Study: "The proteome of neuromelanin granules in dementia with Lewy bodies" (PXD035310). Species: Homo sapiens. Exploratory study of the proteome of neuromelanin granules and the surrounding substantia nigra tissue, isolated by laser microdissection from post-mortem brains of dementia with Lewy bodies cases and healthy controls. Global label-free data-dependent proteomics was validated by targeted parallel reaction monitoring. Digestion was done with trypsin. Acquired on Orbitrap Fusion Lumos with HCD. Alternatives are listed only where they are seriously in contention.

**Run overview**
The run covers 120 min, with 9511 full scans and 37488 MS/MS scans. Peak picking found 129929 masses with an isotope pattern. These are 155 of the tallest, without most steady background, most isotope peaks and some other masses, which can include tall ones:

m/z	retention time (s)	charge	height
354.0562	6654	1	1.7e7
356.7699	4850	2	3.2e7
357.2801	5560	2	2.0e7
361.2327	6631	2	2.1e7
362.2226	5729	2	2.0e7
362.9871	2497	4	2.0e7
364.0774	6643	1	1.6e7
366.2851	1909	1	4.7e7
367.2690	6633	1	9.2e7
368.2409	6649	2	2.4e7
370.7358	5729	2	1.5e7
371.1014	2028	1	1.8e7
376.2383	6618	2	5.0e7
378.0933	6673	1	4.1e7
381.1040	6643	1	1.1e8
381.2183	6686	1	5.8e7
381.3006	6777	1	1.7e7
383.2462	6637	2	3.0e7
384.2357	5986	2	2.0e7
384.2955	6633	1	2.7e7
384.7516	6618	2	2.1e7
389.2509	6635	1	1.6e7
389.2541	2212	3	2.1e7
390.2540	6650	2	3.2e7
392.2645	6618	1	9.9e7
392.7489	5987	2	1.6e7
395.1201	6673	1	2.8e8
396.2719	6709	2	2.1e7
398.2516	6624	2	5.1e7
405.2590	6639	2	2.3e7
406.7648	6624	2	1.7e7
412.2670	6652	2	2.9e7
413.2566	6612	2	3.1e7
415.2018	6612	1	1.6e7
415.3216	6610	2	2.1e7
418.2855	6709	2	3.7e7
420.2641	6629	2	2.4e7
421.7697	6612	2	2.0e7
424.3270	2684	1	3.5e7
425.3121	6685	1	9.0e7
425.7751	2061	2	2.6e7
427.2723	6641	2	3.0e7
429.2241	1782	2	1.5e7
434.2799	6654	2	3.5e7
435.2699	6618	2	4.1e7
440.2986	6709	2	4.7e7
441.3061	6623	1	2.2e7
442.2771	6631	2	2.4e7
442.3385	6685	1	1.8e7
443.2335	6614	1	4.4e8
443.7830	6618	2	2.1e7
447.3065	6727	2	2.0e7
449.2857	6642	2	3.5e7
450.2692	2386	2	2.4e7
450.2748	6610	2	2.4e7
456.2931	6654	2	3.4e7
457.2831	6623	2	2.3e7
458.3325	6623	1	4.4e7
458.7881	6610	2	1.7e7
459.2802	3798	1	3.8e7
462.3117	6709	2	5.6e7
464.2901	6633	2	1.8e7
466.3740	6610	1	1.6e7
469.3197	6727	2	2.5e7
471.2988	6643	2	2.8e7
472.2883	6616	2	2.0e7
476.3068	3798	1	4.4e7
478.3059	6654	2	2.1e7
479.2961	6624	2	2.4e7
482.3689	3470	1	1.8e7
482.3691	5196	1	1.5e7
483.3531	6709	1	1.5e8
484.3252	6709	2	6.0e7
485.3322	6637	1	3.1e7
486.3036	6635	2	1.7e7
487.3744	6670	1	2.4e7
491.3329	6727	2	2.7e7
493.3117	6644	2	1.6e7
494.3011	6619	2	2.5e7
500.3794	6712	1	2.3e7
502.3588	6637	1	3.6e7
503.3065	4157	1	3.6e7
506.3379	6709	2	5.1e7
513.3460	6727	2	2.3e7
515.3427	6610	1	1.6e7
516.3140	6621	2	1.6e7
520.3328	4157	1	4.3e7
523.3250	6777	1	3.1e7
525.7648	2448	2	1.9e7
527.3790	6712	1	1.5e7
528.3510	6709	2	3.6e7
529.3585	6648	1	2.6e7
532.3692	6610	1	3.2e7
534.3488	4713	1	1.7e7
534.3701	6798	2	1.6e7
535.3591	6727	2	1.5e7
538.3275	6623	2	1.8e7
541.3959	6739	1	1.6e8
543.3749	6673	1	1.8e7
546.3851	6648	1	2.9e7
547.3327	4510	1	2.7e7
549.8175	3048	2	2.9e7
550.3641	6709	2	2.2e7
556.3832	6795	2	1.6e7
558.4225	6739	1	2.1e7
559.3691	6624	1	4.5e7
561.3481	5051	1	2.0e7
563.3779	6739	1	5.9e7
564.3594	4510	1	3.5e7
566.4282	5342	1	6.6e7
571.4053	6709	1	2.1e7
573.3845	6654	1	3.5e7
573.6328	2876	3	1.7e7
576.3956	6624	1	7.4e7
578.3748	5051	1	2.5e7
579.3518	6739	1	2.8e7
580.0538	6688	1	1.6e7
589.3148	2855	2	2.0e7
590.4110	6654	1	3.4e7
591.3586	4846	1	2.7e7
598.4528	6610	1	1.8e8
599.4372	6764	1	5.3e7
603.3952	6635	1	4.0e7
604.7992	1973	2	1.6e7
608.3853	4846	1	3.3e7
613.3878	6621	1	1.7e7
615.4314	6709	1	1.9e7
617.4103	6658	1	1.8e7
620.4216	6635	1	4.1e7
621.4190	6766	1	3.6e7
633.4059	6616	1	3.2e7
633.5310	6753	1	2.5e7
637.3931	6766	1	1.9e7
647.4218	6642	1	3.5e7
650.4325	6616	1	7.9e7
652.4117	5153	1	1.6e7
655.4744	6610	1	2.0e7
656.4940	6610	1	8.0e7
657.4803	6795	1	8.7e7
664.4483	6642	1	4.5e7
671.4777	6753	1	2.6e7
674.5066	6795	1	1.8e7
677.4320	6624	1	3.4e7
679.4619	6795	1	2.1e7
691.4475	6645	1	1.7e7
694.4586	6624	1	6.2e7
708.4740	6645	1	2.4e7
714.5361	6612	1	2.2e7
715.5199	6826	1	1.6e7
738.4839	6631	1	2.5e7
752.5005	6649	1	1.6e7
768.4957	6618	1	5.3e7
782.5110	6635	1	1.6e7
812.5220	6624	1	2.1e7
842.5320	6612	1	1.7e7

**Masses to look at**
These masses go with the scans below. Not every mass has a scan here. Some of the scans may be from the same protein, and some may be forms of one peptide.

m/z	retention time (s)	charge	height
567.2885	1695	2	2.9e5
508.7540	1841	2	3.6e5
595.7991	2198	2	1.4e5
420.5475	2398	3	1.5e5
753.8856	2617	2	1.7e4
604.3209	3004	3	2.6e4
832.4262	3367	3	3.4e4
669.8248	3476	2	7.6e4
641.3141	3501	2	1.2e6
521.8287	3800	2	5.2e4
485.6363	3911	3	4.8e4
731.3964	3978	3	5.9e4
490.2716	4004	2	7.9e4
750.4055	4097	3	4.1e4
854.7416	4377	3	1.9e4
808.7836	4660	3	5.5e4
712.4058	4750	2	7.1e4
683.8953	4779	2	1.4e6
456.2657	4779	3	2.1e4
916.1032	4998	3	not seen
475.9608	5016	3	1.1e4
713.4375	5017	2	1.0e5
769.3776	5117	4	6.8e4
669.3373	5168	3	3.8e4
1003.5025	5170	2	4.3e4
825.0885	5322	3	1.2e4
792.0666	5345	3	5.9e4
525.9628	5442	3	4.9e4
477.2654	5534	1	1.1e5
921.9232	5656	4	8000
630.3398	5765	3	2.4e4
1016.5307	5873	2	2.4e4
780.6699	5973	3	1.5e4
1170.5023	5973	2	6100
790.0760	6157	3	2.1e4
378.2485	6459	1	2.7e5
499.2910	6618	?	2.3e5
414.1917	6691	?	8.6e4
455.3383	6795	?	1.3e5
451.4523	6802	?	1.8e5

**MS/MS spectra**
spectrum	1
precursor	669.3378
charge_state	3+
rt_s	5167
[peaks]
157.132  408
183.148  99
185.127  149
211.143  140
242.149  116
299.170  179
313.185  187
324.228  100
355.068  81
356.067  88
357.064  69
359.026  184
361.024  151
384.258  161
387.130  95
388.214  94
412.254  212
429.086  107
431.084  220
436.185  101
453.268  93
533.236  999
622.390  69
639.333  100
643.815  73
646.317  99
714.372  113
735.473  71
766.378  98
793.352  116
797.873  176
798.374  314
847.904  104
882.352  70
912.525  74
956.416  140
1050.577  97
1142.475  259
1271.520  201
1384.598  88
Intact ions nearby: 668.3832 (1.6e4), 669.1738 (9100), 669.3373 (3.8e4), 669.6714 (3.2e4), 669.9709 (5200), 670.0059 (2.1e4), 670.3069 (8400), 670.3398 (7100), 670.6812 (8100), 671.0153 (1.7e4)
Ions assigned: a2 157.132; internal-PL-28 183.148; b2 185.127; internal-PL 211.143; b3 242.149; b4 313.185; internal-PLI 324.228; a5 384.258; internal-PC[Carbamidomethyl]E 387.130; b5 412.254; y3 436.185; internal-PLIQ[Deamidated] 453.268; y4 533.236; b7 622.390; internal-PLIQ[Deamidated]GE 639.333; y5 646.317; b8 735.473; y6 793.352; y13^2+ 797.873; y13^2+ isotope 798.374; y7 956.416; b11 1050.577; y9 1142.475; y10 1271.520; y11 1384.598
Best candidate: AIGAVPLIQ[Deamidated]GEYM[Oxidation]IPC[Carbamidomethyl]EK
Chance of being right: 0.99
Next best: none
Source protein: Cathepsin D (CTSD, P07339)

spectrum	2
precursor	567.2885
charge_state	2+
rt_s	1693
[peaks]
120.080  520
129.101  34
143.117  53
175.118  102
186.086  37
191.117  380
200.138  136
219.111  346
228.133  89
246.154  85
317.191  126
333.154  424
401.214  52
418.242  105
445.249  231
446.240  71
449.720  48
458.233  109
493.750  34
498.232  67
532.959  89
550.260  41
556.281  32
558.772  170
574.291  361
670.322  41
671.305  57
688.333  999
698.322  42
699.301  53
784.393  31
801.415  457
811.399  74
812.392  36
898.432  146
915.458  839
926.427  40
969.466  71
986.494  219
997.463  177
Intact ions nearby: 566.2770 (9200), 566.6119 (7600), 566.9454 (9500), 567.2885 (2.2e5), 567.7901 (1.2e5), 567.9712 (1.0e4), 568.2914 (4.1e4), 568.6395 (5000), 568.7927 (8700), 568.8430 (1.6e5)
Ions assigned: immonium F 120.080; y1 175.118; internal-AN 186.086; a2 191.117; internal-NL-28 200.138; b2 219.111; internal-NL 228.133; y2 246.154; y3 317.191; b3 333.154; y7^2+ 401.214; a4 418.242; y4 445.249; b4 446.240; y8-17^2+ 449.720; y8^2+ 458.233; y9^2+ 493.750; y5-18 556.281; precursor-17^2+ 558.772; y5 574.291; y6-18 670.322; b6-18 671.305; y6 688.333; y7-17 784.393; y7 801.415; y8-17 898.432; y8 915.458; y9-17 969.466; y9 986.494
Best candidate: FANLNEQAAR
Chance of being right: 0.99
Next best: none
Source protein: Alpha-internexin (INA, Q16352)

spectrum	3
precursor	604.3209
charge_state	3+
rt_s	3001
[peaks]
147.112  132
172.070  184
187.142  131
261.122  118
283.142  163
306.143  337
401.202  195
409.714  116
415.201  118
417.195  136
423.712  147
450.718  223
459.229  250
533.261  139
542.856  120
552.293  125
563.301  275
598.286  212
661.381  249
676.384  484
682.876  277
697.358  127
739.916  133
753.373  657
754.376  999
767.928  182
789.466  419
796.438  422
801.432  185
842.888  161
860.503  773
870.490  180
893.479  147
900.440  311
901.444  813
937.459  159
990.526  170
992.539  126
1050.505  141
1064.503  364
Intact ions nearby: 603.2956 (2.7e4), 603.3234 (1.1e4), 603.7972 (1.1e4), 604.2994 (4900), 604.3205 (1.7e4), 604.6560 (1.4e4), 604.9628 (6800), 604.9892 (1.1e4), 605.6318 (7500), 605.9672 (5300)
Ions assigned: y1 147.112; b1 172.070; internal-SDLT 417.195; y5 563.301; y6 676.384; y7 789.466; y8 860.503
Best candidate: [Carbamidomethyl]-NGGLGHMNIALLSDLTK
Chance of being right: 0.15
Next best: NGGLGH[Carbamidomethyl]MNIALLSDLTK (0.10)
The fragments leave the site open.
Source protein: Thioredoxin-dependent peroxide reductase, mitochondrial (PRDX3, P30048), if the peptide is right

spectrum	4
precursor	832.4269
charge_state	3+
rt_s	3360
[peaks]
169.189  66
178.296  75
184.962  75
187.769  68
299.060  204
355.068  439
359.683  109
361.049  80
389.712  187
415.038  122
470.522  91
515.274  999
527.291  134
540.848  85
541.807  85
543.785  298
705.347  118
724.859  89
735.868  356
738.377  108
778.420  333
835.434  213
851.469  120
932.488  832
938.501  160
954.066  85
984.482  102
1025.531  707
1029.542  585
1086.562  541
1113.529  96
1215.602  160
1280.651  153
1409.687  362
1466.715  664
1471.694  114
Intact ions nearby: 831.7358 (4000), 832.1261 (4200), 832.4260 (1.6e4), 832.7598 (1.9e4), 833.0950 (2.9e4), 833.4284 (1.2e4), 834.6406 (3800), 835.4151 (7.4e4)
Ions assigned: y8^2+ 389.712; y11^2+ 515.274; b5 527.291; y12^2+ 543.785; b14^2+ 705.347; b15-18^2+ 724.859; y16^2+ 735.868; y8 778.420; y9 835.434; b8 851.469; y10 932.488; b9 938.501; b10 1025.531; y11 1029.542; y12 1086.562; y13 1215.602; b13 1280.651; b14 1409.687; b15 1466.715
Best candidate: AADRLPNLSSPSAEGPPGPPSGPAPR
Chance of being right: 0.90
Next best: none
Source protein: Target of Myb1 membrane trafficking protein (TOM1, O60784)

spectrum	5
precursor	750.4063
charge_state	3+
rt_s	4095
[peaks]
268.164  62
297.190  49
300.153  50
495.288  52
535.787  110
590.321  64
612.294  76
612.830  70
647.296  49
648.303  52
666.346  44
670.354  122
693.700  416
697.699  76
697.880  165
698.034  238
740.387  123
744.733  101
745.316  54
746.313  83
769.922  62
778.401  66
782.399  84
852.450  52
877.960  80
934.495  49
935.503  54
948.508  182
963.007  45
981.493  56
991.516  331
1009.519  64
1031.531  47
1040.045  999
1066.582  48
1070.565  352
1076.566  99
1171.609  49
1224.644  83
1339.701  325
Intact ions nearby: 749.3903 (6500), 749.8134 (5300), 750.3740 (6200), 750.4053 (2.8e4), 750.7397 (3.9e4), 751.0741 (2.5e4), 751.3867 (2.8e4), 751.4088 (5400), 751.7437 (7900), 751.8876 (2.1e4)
Ions assigned: b2 268.164; a3 297.190; b5 495.288; y9^2+ 535.787; b12^2+ 590.321; y11-18^2+ 612.830; y12^2+ 670.354; y20^3+ 693.700; precursor-17^3+ 744.733; y14^2+ 769.922; b8 782.399; y16^2+ 877.960; y17^2+ 934.495; y18^2+ 963.007; y19^2+ 991.516; y20-17^2+ 1031.531; y20^2+ 1040.045; y9 1070.565; y10 1171.609; y11-18 1224.644; y12 1339.701
Best candidate: [Carbamidomethyl]-IPGGLSEAKPATPEIQEIVDK
Chance of being right: 0.85
Next best: none
Source protein: Cystatin-A (CSTA, P01040)

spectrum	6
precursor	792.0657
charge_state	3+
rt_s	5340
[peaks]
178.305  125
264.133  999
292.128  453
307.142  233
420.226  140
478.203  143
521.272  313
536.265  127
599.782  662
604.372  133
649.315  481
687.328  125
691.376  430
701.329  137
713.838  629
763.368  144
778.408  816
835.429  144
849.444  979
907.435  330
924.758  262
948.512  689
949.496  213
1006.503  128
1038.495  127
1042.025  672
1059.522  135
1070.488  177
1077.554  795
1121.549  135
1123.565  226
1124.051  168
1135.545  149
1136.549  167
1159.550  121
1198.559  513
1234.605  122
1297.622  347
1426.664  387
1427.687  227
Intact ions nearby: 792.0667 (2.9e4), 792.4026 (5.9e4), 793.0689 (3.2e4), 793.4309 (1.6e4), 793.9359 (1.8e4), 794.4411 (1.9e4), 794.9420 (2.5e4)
Ions assigned: none made
Best candidate: none found

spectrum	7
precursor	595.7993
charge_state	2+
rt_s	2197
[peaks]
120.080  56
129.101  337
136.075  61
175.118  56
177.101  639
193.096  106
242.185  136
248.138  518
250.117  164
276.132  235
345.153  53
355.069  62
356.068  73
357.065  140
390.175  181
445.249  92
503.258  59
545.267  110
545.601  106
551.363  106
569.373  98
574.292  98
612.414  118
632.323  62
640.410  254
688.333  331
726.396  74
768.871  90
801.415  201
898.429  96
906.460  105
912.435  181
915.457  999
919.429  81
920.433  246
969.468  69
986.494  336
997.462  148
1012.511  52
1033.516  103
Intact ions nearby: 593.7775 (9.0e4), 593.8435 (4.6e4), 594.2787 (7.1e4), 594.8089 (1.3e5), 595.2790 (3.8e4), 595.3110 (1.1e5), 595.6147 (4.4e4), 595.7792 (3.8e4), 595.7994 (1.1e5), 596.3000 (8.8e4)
Compared with scan 2, the neutral mass is about 57.02 Da heavier. Shared peaks include scan 2's y1, y4, y5, y6, y7, y8 and y9. Moved by the same mass: that scan's b2 to 276.132, b3 to 390.175, b4 to 503.258.
Ions assigned: immonium F 120.080; y1 175.118; a1 177.101; a2 248.138; b2 276.132; b3 390.175; y4 445.249; b4 503.258; y5 574.292; y6 688.333; y7 801.415; y8-17 898.429; y8 915.457; y9-17 969.468; y9 986.494
Best candidate: [Carbamidomethyl]-FANLNEQAAR
Chance of being right: 0.80
Next best: none
Source protein: Alpha-internexin (INA, Q16352), if the peptide is right

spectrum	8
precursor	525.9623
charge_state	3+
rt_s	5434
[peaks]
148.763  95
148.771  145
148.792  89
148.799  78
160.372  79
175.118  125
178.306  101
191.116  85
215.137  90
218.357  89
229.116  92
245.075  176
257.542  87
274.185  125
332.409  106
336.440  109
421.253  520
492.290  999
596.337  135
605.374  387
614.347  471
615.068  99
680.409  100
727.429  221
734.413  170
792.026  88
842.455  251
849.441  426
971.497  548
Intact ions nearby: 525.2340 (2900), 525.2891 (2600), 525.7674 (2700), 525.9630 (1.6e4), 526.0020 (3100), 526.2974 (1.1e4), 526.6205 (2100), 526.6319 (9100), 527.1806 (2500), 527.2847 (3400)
Ions assigned: y1 175.118; internal-VE 229.116; internal-DE 245.075; y2 274.185; y3 421.253; y4 492.290; b5-18 596.337; y5 605.374; b5 614.347; b6 727.429; y6 734.413; b7 842.455; y7 849.441; b8 971.497
Best candidate: [Carbamidomethyl]-KVESLLDELAFVR
Chance of being right: 0.50
Next best: K[Carbamidomethyl]VESLLDELAFVR (0.10); KVE[Carbamidomethyl]SLLDELAFVR (0.05)
The fragments leave the site open.
Source protein: Alpha-internexin (INA, Q16352), if the peptide is right

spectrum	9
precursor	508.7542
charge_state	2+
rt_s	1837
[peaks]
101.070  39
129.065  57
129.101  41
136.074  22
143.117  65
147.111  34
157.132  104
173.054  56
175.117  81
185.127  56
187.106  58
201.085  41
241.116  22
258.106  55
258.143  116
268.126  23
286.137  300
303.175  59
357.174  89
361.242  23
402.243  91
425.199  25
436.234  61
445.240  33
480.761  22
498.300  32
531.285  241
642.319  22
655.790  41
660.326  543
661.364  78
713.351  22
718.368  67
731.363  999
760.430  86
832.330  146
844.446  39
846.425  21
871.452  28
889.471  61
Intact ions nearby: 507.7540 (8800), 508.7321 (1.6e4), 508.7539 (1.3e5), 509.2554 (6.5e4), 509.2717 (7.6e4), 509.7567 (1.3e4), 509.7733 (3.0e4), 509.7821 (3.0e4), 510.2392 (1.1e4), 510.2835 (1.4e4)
Ions assigned: immonium Q 101.070; internal-LA-28 157.132; b2 173.054; y1 175.117; internal-LA 185.127; internal-AE 201.085; a3 258.143; b3-18 268.126; b3 286.137; y2 303.175; b4 357.174; y3 402.243; y4 531.285; y5-18 642.319; y5 660.326; y6-18 713.351; y6 731.363; y7 844.446
Best candidate: DGLAEEVQR
Chance of being right: 0.99
Next best: none
Source protein: Alpha-internexin (INA, Q16352)

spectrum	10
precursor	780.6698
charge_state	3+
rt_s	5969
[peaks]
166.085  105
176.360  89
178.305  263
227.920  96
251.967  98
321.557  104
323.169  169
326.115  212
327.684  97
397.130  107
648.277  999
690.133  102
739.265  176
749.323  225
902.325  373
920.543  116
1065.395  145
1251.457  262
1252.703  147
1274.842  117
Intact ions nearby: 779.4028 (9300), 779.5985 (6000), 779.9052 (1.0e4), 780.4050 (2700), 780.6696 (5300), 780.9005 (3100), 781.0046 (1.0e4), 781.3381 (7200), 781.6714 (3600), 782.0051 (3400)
Ions assigned: y1 166.085; internal-PPQ 323.169; y2 326.115; y5 648.277; b6 739.265; y6 749.323; b7 902.325; b8 1065.395; b10 1251.457
Best candidate: NYM[Oxidation]DAQYYGEIGIGTPPQC[Carbamidomethyl]F
Chance of being right: 0.90
Next best: none
Source protein: Cathepsin D (CTSD, P07339)

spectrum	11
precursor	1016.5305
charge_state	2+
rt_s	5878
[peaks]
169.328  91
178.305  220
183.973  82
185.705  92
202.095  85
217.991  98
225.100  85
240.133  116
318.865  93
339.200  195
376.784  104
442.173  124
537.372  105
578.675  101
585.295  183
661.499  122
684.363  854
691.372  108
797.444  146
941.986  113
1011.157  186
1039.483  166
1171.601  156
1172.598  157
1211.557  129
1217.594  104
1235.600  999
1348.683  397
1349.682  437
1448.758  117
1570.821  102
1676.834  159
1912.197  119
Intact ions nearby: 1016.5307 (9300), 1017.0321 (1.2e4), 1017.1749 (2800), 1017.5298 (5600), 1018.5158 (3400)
Ions assigned: b2-18 240.133; b3-18 339.200; b5 585.295; b6 684.363; b7 797.444; y8 1039.483; y10-64 1171.601; y10-64 isotope 1172.598; y10-18 1217.594; y10 1235.600; y11 1348.683; y11 isotope 1349.682
Best candidate: [Carbamidomethyl]-ISVNNVLPVFDNLM[Oxidation]QQK
Chance of being right: 0.40
Next best: none
Source protein: Cathepsin D (CTSD, P07339), if the peptide is right

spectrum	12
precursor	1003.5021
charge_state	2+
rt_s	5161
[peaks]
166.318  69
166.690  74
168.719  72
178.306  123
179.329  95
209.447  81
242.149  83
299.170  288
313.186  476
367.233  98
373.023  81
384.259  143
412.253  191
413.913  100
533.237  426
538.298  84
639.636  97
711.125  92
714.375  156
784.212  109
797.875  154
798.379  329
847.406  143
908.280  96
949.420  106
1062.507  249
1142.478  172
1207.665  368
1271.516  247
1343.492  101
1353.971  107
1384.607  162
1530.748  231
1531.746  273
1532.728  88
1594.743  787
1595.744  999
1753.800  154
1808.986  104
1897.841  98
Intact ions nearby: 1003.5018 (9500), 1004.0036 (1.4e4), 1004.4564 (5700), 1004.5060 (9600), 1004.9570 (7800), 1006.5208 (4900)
The same neutral mass as scan 1, at another charge and at about the same time. Recurring here: that scan's b3, b4, b5, y4, y9, y10, y11 and y13^2+.
Ions assigned: b3 242.149; b4 313.186; a5 384.259; b5 412.253; y4 533.237; y13^2+ 797.875; y14^2+ 847.406; y9 1142.478; y10 1271.516; y11 1384.607; y13-64 1530.748; y13-64 isotope 1531.746; y13 1594.743; y13 isotope 1595.744
Best candidate: AIGAVPLIQ[Deamidated]GEYM[Oxidation]IPC[Carbamidomethyl]EK
Chance of being right: 0.90
Next best: none
Source protein: Cathepsin D (CTSD, P07339)

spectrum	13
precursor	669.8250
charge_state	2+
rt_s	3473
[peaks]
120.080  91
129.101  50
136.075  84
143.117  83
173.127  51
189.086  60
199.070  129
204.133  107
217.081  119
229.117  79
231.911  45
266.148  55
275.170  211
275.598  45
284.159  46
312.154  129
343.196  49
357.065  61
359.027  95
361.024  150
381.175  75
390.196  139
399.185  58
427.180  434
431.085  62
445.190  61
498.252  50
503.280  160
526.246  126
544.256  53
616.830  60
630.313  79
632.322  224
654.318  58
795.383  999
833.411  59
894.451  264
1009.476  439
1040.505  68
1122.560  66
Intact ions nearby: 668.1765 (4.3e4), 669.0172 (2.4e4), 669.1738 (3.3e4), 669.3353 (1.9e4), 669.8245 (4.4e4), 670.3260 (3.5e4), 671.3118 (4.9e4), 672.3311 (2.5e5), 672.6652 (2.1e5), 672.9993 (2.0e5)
Ions assigned: none made
Best candidate: no peptide assigned

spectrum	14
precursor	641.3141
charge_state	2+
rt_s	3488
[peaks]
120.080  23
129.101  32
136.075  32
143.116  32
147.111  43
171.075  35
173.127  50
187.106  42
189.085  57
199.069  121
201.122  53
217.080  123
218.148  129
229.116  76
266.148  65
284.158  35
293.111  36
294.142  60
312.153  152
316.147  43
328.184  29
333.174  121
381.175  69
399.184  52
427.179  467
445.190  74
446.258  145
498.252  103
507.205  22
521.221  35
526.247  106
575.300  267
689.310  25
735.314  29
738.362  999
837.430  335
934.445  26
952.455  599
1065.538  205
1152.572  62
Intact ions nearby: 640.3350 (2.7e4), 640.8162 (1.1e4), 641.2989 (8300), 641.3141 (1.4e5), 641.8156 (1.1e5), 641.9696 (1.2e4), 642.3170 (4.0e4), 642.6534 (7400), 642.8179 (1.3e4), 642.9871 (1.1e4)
Ions assigned: y1-18 129.101; immonium Y 136.075; y1 147.111; a2 189.085; b2-18 199.069; y2-17 201.122; b2 217.080; y2 218.148; internal-LD 229.116; internal-YE 293.111; b3-18 312.153; y3-17 316.147; internal-LDV 328.184; y3 333.174; b4-18 427.179; b4 445.190; y4 446.258; internal-DVYE 507.205; internal-YELD 521.221; b5-18 526.247; y5 575.300; b6-18 689.310; y6 738.362; y7 837.430; y8-18 934.445; y8 952.455; y9 1065.538; y10 1152.572
Best candidate: ESLDVYELDAK
Chance of being right: 0.99
Next best: none
Source protein: Acid ceramidase (ASAH1, Q13510)

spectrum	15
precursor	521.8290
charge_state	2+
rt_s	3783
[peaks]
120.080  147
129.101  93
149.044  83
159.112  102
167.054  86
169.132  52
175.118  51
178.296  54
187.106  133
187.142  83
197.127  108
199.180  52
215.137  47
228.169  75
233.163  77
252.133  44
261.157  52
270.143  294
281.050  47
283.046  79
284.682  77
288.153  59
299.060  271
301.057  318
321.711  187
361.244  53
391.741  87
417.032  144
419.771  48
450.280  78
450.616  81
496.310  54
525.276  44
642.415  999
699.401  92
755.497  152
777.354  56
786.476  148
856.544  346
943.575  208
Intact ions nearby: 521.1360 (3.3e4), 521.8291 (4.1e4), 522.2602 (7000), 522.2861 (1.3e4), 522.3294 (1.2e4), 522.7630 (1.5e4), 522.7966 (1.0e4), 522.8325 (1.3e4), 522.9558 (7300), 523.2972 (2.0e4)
Ions assigned: y1-18 129.101; a2 159.112; b2 187.106; internal-TL-28 187.142; internal-TL-18 197.127; internal-TL 215.137; b3-18 270.143; b3 288.153; y6^2+ 321.711; y3 361.244; y8-18^2+ 419.771; internal-PAITL 496.310; y6 642.415; y7 755.497; y8 856.544; y9 943.575
Best candidate: VSTLPAITLK
Chance of being right: 0.99
Next best: none
Source protein: Cathepsin D (CTSD, P07339)

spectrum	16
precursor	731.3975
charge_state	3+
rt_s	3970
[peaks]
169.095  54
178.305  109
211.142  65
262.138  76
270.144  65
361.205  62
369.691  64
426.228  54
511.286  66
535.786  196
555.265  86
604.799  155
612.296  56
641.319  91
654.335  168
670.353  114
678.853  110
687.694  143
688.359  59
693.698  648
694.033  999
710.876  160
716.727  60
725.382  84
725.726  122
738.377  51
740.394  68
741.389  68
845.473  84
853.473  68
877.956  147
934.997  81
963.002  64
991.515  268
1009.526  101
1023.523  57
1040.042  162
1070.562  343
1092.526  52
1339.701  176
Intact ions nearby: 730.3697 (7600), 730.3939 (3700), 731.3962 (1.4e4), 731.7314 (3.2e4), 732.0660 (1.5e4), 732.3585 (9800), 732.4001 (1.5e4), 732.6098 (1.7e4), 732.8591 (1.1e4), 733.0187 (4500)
Against scan 5, the neutral mass is about 57.03 Da lighter. Recurring here: scan 5's y9^2+, y12, y12^2+, y16^2+, y18^2+, y19^2+, y20^2+ and y20^3+. Shifted by that mass: that scan's b2 to 211.142, b8 to 725.382.
Ions assigned: b2 211.142; y2 262.138; internal-PAT 270.144; y3 361.205; internal-EAKP 426.228; b11^2+ 511.286; y9^2+ 535.786; b7 654.335; y12^2+ 670.353; y20^3+ 693.698; y20^3+ isotope 694.033; b8 725.382; precursor-17^3+ 725.726; b9 853.473; y16^2+ 877.956; y18^2+ 963.002; y19^2+ 991.515; b20^2+ 1023.523; y20^2+ 1040.042; y9 1070.562; y12 1339.701
Best candidate: IPGGLSEAKPATPEIQEIVDK
Chance of being right: 0.99
Next best: none
Source protein: Cystatin-A (CSTA, P01040)

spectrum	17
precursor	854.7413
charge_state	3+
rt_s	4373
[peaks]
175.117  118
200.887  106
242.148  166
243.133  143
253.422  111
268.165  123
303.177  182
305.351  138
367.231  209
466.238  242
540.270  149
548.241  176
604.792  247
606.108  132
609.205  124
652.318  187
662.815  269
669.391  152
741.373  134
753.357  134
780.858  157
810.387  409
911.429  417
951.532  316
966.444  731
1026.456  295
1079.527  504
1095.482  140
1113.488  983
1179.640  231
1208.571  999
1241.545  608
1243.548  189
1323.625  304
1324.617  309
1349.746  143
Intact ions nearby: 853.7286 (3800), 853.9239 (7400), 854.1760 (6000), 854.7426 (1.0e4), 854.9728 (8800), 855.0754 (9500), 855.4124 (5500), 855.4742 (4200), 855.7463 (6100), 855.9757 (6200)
Ions assigned: y1 175.117; internal-IQ 242.148; internal-EL 243.133; y2 303.177; y3 466.238; b9^2+ 540.270; y9-18^2+ 548.241; b10^2+ 604.792; y4 652.318; y5 753.357; y6 810.387; y7 911.429; b8 966.444; y8 1026.456; b9 1079.527; y9-18 1095.482; y9 1113.488; b10 1208.571; y10 1241.545
Best candidate: TIHQEDELIEIQSDTGTWYQR
Chance of being right: 0.99
Next best: none
Source protein: Synaptic vesicle glycoprotein 2A (SV2A, Q7L0J3)

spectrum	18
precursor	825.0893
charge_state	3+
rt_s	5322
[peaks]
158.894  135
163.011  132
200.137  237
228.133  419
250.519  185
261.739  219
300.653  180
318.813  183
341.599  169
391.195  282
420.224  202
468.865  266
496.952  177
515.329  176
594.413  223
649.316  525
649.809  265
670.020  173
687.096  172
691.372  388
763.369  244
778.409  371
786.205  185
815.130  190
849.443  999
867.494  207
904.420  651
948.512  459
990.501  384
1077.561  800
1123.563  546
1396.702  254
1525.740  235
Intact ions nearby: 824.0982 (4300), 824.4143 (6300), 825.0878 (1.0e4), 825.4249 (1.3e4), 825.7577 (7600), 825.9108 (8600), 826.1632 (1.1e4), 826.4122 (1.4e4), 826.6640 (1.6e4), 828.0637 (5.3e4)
Ions assigned: a2 200.137; b2 228.133; b3 391.195; y3 420.224; b10^2+ 649.316; y6 691.372; b12^2+ 763.369; y7 778.409; y8 849.443; y9 948.512; y10 1077.561; y19^2+ 1123.563; b11 1396.702; b12 1525.740
Best candidate: K[Formyl]AYWQVHLDQVEVASGLTLC[Carbamidomethyl]K
Chance of being right: 0.35
Next best: none
Source protein: Cathepsin D (CTSD, P07339), if the peptide is right

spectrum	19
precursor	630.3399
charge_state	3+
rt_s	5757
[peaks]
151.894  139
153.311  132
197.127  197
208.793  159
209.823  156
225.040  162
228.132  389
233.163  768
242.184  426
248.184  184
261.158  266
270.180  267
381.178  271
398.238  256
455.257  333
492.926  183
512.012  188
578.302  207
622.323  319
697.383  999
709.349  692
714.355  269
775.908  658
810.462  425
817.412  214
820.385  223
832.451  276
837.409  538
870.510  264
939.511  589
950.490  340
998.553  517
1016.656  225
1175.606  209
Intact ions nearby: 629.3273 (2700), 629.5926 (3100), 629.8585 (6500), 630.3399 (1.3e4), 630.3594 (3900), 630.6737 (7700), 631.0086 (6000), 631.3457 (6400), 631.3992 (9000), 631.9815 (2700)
Ions assigned: a2 242.184; b2 270.180; y3 381.178; b3 398.238; b4 455.257; y15^3+ 578.302; y5 622.323; b6 697.383; y6 709.349; b7 810.462; y7-17 820.385; y7 837.409; b8 939.511; y8 950.490
Best candidate: [Carbamidomethyl]-VLQGLEIELQSQLSM[Oxidation]K
Chance of being right: 0.75
Next best: none
Source protein: Keratin, type I cytoskeletal 16 (KRT16, P08779) (or a close relative), if the peptide is right

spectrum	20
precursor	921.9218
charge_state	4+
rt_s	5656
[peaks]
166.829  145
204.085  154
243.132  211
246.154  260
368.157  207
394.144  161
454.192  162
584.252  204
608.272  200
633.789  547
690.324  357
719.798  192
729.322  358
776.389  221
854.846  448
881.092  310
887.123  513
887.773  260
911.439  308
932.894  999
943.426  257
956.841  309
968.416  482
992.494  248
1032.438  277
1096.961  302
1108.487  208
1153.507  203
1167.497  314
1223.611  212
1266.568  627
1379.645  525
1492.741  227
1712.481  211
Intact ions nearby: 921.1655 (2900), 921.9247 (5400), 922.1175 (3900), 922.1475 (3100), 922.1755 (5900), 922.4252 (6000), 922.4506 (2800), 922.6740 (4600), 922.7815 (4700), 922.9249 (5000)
Ions assigned: none made
Best candidate: no reliable match

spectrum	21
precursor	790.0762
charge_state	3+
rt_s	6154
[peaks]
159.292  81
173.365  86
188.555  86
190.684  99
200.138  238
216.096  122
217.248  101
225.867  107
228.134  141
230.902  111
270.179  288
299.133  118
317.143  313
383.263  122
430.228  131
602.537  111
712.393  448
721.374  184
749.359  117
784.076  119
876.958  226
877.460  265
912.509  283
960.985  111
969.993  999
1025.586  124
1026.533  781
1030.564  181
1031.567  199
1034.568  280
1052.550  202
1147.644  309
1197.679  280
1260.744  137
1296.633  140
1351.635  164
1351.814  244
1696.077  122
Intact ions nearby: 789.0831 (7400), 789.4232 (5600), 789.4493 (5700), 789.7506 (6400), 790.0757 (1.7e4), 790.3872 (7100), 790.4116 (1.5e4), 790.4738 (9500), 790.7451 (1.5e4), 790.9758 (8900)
Ions assigned: internal-SQ 216.096; b3-18 299.133; b3 317.143; b4 430.228; precursor-18^3+ 784.076; y15^2+ 876.958; y15^2+ isotope 877.460; y17-18^2+ 960.985; y17^2+ 969.993; y18^2+ 1026.533; y9 1034.568; y10 1147.644; y11 1260.744
Best candidate: TSQIGESFEEILEETVISTKK
Chance of being right: 0.90
Next best: none
Source protein: Alpha-internexin (INA, Q16352)

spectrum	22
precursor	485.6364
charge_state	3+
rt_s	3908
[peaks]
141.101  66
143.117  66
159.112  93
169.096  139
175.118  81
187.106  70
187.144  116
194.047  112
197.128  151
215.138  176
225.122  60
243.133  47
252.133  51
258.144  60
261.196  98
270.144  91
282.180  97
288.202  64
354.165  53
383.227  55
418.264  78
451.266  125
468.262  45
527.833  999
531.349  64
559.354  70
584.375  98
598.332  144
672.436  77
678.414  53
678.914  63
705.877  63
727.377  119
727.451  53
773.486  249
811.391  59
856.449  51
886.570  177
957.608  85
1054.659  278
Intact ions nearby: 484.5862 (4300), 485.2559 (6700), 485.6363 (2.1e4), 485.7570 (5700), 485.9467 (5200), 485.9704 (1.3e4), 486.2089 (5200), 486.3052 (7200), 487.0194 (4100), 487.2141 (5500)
Against scan 15, the neutral mass is about 412.24 Da heavier. Recurring here: scan 15's b2. Shifted by that mass, divided by the ion's charge: scan 15's y3 to 773.486 (y7 here), y6 to 1054.659 (y10 here), y6^2+ to 527.833 (y10^2+ here).
Ions assigned: a2 159.112; b2-18 169.096; b2 187.106; internal-TL-28 187.144; internal-TL-18 197.128; internal-TL 215.138; b3-18 270.144; internal-LPA 282.180; b4-18 383.227; y10^2+ 527.833; y5 559.354; y11^2+ 584.375; y6 672.436; y13^2+ 678.414; y13^2+ isotope 678.914; y7 773.486; y8 886.570; y9 957.608; y10 1054.659
Best candidate: VSTLPAITLK[Carbamidomethyl]LGGK
Chance of being right: 0.65
Next best: VSTLPAITLKLGGK[Carbamidomethyl] (0.05)
The fragments leave the site open.
Source protein: Cathepsin D (CTSD, P07339), if the peptide is right

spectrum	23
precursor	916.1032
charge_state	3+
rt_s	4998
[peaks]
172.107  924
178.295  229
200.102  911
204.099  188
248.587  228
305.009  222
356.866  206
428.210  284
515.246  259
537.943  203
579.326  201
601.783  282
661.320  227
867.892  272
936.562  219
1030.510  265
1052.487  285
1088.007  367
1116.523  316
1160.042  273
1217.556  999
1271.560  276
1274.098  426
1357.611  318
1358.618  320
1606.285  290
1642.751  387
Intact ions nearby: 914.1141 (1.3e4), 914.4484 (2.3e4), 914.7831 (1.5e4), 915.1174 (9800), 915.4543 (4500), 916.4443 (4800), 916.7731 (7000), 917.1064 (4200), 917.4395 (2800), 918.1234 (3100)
Ions assigned: a2 172.107; b2 200.102; b4 428.210; b5 515.246; y18^2+ 1052.487; y19^2+ 1088.007; y20^2+ 1116.523; y21^2+ 1160.042; y22^2+ 1217.556; y23^2+ 1274.098; y12 1357.611; y12 isotope 1358.618; y14 1642.751
Best candidate: [Carbamidomethyl]-AALDSGAFQSVWVSTDHDEIENVAK
Chance of being right: 0.35
Next best: none
Source protein: N-acylneuraminate cytidylyltransferase (CMAS, Q8NFW8), if the peptide is right

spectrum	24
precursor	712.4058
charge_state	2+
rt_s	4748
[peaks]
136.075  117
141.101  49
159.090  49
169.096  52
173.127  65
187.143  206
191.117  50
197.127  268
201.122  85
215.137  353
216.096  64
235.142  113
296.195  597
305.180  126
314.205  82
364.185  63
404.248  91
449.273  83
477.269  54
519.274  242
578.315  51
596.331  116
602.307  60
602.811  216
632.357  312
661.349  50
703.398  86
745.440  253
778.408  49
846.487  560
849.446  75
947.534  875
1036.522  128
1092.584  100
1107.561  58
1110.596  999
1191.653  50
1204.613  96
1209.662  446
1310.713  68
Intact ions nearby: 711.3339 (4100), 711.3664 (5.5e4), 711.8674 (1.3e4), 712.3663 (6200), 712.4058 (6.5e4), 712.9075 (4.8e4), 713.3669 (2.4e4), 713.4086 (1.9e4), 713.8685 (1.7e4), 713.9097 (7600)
Ions assigned: none made
Best candidate: none found

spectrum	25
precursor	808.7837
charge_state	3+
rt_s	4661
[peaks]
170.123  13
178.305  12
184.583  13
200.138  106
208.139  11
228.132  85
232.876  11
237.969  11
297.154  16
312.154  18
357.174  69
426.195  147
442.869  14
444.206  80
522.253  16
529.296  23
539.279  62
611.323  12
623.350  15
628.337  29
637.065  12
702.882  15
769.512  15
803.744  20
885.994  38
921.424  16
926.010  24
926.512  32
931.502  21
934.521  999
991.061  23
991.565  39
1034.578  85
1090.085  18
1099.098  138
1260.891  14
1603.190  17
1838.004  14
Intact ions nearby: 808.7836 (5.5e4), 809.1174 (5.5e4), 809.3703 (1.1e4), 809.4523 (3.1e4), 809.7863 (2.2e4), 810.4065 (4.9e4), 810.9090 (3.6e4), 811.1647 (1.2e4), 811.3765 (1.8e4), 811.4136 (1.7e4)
Ions assigned: a2 200.138; b2 228.132; b3 357.174; b4-18 426.195; b4 444.206; b5-18 539.279; b11^2+ 623.350; y6 628.337; y13^2+ 702.882; y16^2+ 885.994; y17-17^2+ 926.010; y17-17^2+ isotope 926.512; y17^2+ 934.521; y18^2+ 991.061; y18^2+ isotope 991.565; y19^2+ 1034.578; y20-18^2+ 1090.085; y20^2+ 1099.098
Best candidate: [Carbamidomethyl]-GLESLPPLRPQQNPVLPVAGER
Chance of being right: 0.35
Next best: none
Source protein: Methionine--tRNA ligase, cytoplasmic (MARS1, P56192), if the peptide is right

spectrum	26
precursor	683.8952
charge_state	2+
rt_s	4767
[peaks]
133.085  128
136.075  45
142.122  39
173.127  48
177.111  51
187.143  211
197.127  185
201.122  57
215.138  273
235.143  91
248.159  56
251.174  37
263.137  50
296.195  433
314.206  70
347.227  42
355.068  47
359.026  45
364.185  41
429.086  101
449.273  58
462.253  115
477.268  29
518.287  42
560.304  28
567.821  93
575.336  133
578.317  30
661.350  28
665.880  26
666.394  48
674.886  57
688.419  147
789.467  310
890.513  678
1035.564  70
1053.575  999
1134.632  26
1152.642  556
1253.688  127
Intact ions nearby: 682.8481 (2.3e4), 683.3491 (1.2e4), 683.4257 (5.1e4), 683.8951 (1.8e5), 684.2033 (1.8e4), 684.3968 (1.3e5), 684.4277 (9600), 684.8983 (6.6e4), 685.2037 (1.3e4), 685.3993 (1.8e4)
Ions assigned: immonium Y 136.075; internal-TV-28 173.127; a2 187.143; b2-18 197.127; internal-TV 201.122; b2 215.138; internal-VY-28 235.143; y2 248.159; internal-VY 263.137; b3-18 296.195; b3 314.206; y3 347.227; internal-TVY 364.185; a4 449.273; y4 462.253; b4 477.268; y9-18^2+ 518.287; b5-18 560.304; y10-18^2+ 567.821; y5 575.336; b5 578.317; b6-18 661.350; precursor-18^2+ 674.886; y6 688.419; y7 789.467; y8 890.513; y9-18 1035.564; y9 1053.575; y10-18 1134.632; y10 1152.642; y11 1253.688
Best candidate: LTVYTTLIDVTK
Chance of being right: 0.99
Next best: none
Source protein: Acid ceramidase (ASAH1, Q13510)

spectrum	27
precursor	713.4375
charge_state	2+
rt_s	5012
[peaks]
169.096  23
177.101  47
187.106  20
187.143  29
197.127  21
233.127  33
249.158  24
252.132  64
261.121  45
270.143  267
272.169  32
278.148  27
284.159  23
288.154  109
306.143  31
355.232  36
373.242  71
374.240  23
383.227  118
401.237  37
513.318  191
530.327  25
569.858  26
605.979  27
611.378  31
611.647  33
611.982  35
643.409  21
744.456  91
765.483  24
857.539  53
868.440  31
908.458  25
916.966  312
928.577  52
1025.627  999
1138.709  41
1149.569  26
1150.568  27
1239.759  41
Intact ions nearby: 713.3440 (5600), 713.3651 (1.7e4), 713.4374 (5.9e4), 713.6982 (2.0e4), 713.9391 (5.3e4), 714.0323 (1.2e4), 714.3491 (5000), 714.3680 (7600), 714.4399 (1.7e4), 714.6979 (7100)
Relative to scan 15, the neutral mass is about 383.22 Da heavier. Shared peaks include scan 15's b2 and b3. Shifted by that mass, divided by the ion's charge: that scan's y3 to 744.456 (y7 here), y6 to 1025.627 (y10 here), y6^2+ to 513.318 (y10^2+ here), y7 to 1138.709 (y11 here), y8 to 1239.759 (y12 here).
Ions assigned: b2-18 169.096; b2 187.106; b3-18 270.143; b3 288.154; a4 373.242; y4 374.240; b4-18 383.227; b4 401.237; y10^2+ 513.318; y5 530.327; y11^2+ 569.858; y12-18^2+ 611.378; y6 643.409; y7 744.456; y8 857.539; y9 928.577; y10 1025.627; y11 1138.709; y12 1239.759
Best candidate: VSTLPAITLK[Formyl]LGGK
Chance of being right: 0.85
Next best: none
Source protein: Cathepsin D (CTSD, P07339)

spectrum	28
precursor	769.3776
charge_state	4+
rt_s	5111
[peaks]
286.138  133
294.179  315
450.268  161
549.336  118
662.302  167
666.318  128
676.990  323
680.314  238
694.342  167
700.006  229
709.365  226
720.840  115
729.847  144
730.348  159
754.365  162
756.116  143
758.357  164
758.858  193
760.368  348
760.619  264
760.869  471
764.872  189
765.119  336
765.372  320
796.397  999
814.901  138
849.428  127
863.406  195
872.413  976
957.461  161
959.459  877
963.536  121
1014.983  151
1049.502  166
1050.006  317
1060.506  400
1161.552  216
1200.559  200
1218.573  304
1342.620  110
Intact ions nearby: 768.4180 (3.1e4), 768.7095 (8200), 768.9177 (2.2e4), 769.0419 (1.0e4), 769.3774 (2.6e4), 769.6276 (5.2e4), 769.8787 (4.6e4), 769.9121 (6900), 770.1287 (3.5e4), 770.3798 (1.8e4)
Ions assigned: none made
Best candidate: no confident match

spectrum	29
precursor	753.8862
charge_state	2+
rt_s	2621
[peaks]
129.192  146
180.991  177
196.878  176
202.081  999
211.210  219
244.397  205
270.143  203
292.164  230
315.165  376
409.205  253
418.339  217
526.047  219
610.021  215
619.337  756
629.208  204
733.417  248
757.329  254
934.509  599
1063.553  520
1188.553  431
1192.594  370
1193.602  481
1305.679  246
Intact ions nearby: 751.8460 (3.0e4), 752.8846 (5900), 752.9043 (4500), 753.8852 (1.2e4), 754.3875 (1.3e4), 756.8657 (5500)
Ions assigned: none made
Best candidate: not identified

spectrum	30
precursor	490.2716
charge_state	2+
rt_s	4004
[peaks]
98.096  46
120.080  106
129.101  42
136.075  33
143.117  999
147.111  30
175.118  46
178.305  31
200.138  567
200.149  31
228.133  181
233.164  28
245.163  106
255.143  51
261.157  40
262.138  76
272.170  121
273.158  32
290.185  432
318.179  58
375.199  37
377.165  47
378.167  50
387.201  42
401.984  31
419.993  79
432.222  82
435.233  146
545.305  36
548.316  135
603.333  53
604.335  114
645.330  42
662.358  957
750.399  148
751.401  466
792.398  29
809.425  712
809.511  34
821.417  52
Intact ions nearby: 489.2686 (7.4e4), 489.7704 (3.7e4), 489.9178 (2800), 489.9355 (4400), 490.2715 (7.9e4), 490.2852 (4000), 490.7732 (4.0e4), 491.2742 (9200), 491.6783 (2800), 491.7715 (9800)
Ions assigned: immonium F 120.080; immonium Y 136.075; a1 143.117; y1 175.118; internal-NL-28 200.138; internal-NL 228.133; y2-17 255.143; y2 272.170; a2 290.185; b2 318.179; internal-FNL 375.199; b3 432.222; y3 435.233; b4 545.305; y4 548.316; y5-17 645.330; y5 662.358; y6-17 792.398; y6 809.425
Best candidate: [Carbamidomethyl]-IFNLYPR
Chance of being right: 0.85
Next best: none
Source protein: Dihydropyrimidinase-related protein 1 (CRMP1, Q14194) (or a close relative)

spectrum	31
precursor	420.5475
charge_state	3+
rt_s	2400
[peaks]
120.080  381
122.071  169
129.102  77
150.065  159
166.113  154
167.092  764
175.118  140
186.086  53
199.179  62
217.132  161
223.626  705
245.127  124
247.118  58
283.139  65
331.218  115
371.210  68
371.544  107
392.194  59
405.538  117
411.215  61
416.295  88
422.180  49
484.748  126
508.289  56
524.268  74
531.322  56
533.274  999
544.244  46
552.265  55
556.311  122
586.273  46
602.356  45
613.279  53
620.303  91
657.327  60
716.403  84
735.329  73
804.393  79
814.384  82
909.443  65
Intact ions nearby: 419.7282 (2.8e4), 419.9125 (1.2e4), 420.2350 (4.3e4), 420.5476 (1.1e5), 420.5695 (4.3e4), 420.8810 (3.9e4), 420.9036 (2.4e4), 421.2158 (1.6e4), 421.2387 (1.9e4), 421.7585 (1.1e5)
Ions assigned: immonium F 120.080; y2^2+ 166.113; a1 167.092; y1 175.118; internal-PF-28 217.132; y3^2+ 223.626; internal-PF 245.127; y2 331.218; internal-PFF 392.194; y6^2+ 411.215; y7^2+ 484.748; y8-18^2+ 524.268; y8^2+ 533.274; y4-17 544.244; b4 586.273; internal-PFFLD 620.303; y5-17 657.327; internal-PFFLDD 735.329; y6-17 804.393; b6 814.384
Best candidate: [Carbamidomethyl]-HPFFLDDRR
Chance of being right: 0.85
Next best: H[Carbamidomethyl]PFFLDDRR (0.05)
The fragments leave the site open.
Source protein: Acid ceramidase (ASAH1, Q13510)

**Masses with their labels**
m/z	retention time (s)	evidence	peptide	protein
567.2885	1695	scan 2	FANLNEQAAR	INA
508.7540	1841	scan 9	DGLAEEVQR	INA
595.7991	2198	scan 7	[Carbamidomethyl]-FANLNEQAAR (uncertain)	INA, if the peptide is right
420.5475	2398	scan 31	[Carbamidomethyl]-HPFFLDDRR (site uncertain)	ASAH1
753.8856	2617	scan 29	unknown	-
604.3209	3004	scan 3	[Carbamidomethyl]-NGGLGHMNIALLSDLTK (only a guess)	PRDX3, if the peptide is right
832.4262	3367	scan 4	AADRLPNLSSPSAEGPPGPPSGPAPR	TOM1
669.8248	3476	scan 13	unknown	-
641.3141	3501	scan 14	ESLDVYELDAK	ASAH1
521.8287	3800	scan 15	VSTLPAITLK	CTSD
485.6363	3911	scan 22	VSTLPAITLK[Carbamidomethyl]LGGK (uncertain)	CTSD, if the peptide is right
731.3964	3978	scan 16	IPGGLSEAKPATPEIQEIVDK	CSTA
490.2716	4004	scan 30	[Carbamidomethyl]-IFNLYPR	CRMP1 (or a close relative)
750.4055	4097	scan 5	[Carbamidomethyl]-IPGGLSEAKPATPEIQEIVDK	CSTA
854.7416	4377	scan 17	TIHQEDELIEIQSDTGTWYQR	SV2A
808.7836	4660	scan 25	[Carbamidomethyl]-GLESLPPLRPQQNPVLPVAGER (only a guess)	MARS1, if the peptide is right
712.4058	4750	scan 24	unknown	-
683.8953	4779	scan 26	LTVYTTLIDVTK	ASAH1
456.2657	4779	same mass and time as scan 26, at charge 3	LTVYTTLIDVTK	ASAH1
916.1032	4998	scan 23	[Carbamidomethyl]-AALDSGAFQSVWVSTDHDEIENVAK (only a guess)	CMAS, if the peptide is right
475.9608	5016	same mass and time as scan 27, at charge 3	VSTLPAITLK[Formyl]LGGK	CTSD
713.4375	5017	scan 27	VSTLPAITLK[Formyl]LGGK	CTSD
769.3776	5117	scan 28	unknown	-
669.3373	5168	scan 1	AIGAVPLIQ[Deamidated]GEYM[Oxidation]IPC[Carbamidomethyl]EK	CTSD
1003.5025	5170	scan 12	AIGAVPLIQ[Deamidated]GEYM[Oxidation]IPC[Carbamidomethyl]EK	CTSD
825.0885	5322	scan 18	K[Formyl]AYWQVHLDQVEVASGLTLC[Carbamidomethyl]K (only a guess)	CTSD, if the peptide is right
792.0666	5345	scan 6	unknown	-
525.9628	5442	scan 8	[Carbamidomethyl]-KVESLLDELAFVR (only a guess)	INA, if the peptide is right
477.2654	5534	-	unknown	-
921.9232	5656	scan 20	unknown	-
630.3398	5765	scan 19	[Carbamidomethyl]-VLQGLEIELQSQLSM[Oxidation]K (uncertain)	KRT16 (or a close relative), if the peptide is right
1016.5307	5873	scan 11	[Carbamidomethyl]-ISVNNVLPVFDNLM[Oxidation]QQK (only a guess)	CTSD, if the peptide is right
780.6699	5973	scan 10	NYM[Oxidation]DAQYYGEIGIGTPPQC[Carbamidomethyl]F	CTSD
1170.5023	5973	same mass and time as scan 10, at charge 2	NYM[Oxidation]DAQYYGEIGIGTPPQC[Carbamidomethyl]F	CTSD
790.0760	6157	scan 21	TSQIGESFEEILEETVISTKK	INA
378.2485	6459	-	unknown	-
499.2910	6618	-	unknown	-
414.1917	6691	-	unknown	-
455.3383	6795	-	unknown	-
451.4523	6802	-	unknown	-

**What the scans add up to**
- Scans 1, 10, 12, 15 and 27: 4 peptides of Cathepsin D (CTSD, P07339). These scans cover residues 73-92 and 314-345 of its 412 residues. Scans 11, 18 and 22 may belong here too.
- Scans 2, 9 and 21: 3 peptides of Alpha-internexin (INA, Q16352). These scans cover residues 169-177, 291-300 and 463-483 of its 499 residues. Scans 7 and 8 may belong here too.
- Scans 14, 26 and 31: 3 peptides of Acid ceramidase (ASAH1, Q13510). These scans cover residues 300-310, 326-334 and 367-378 of its 395 residues.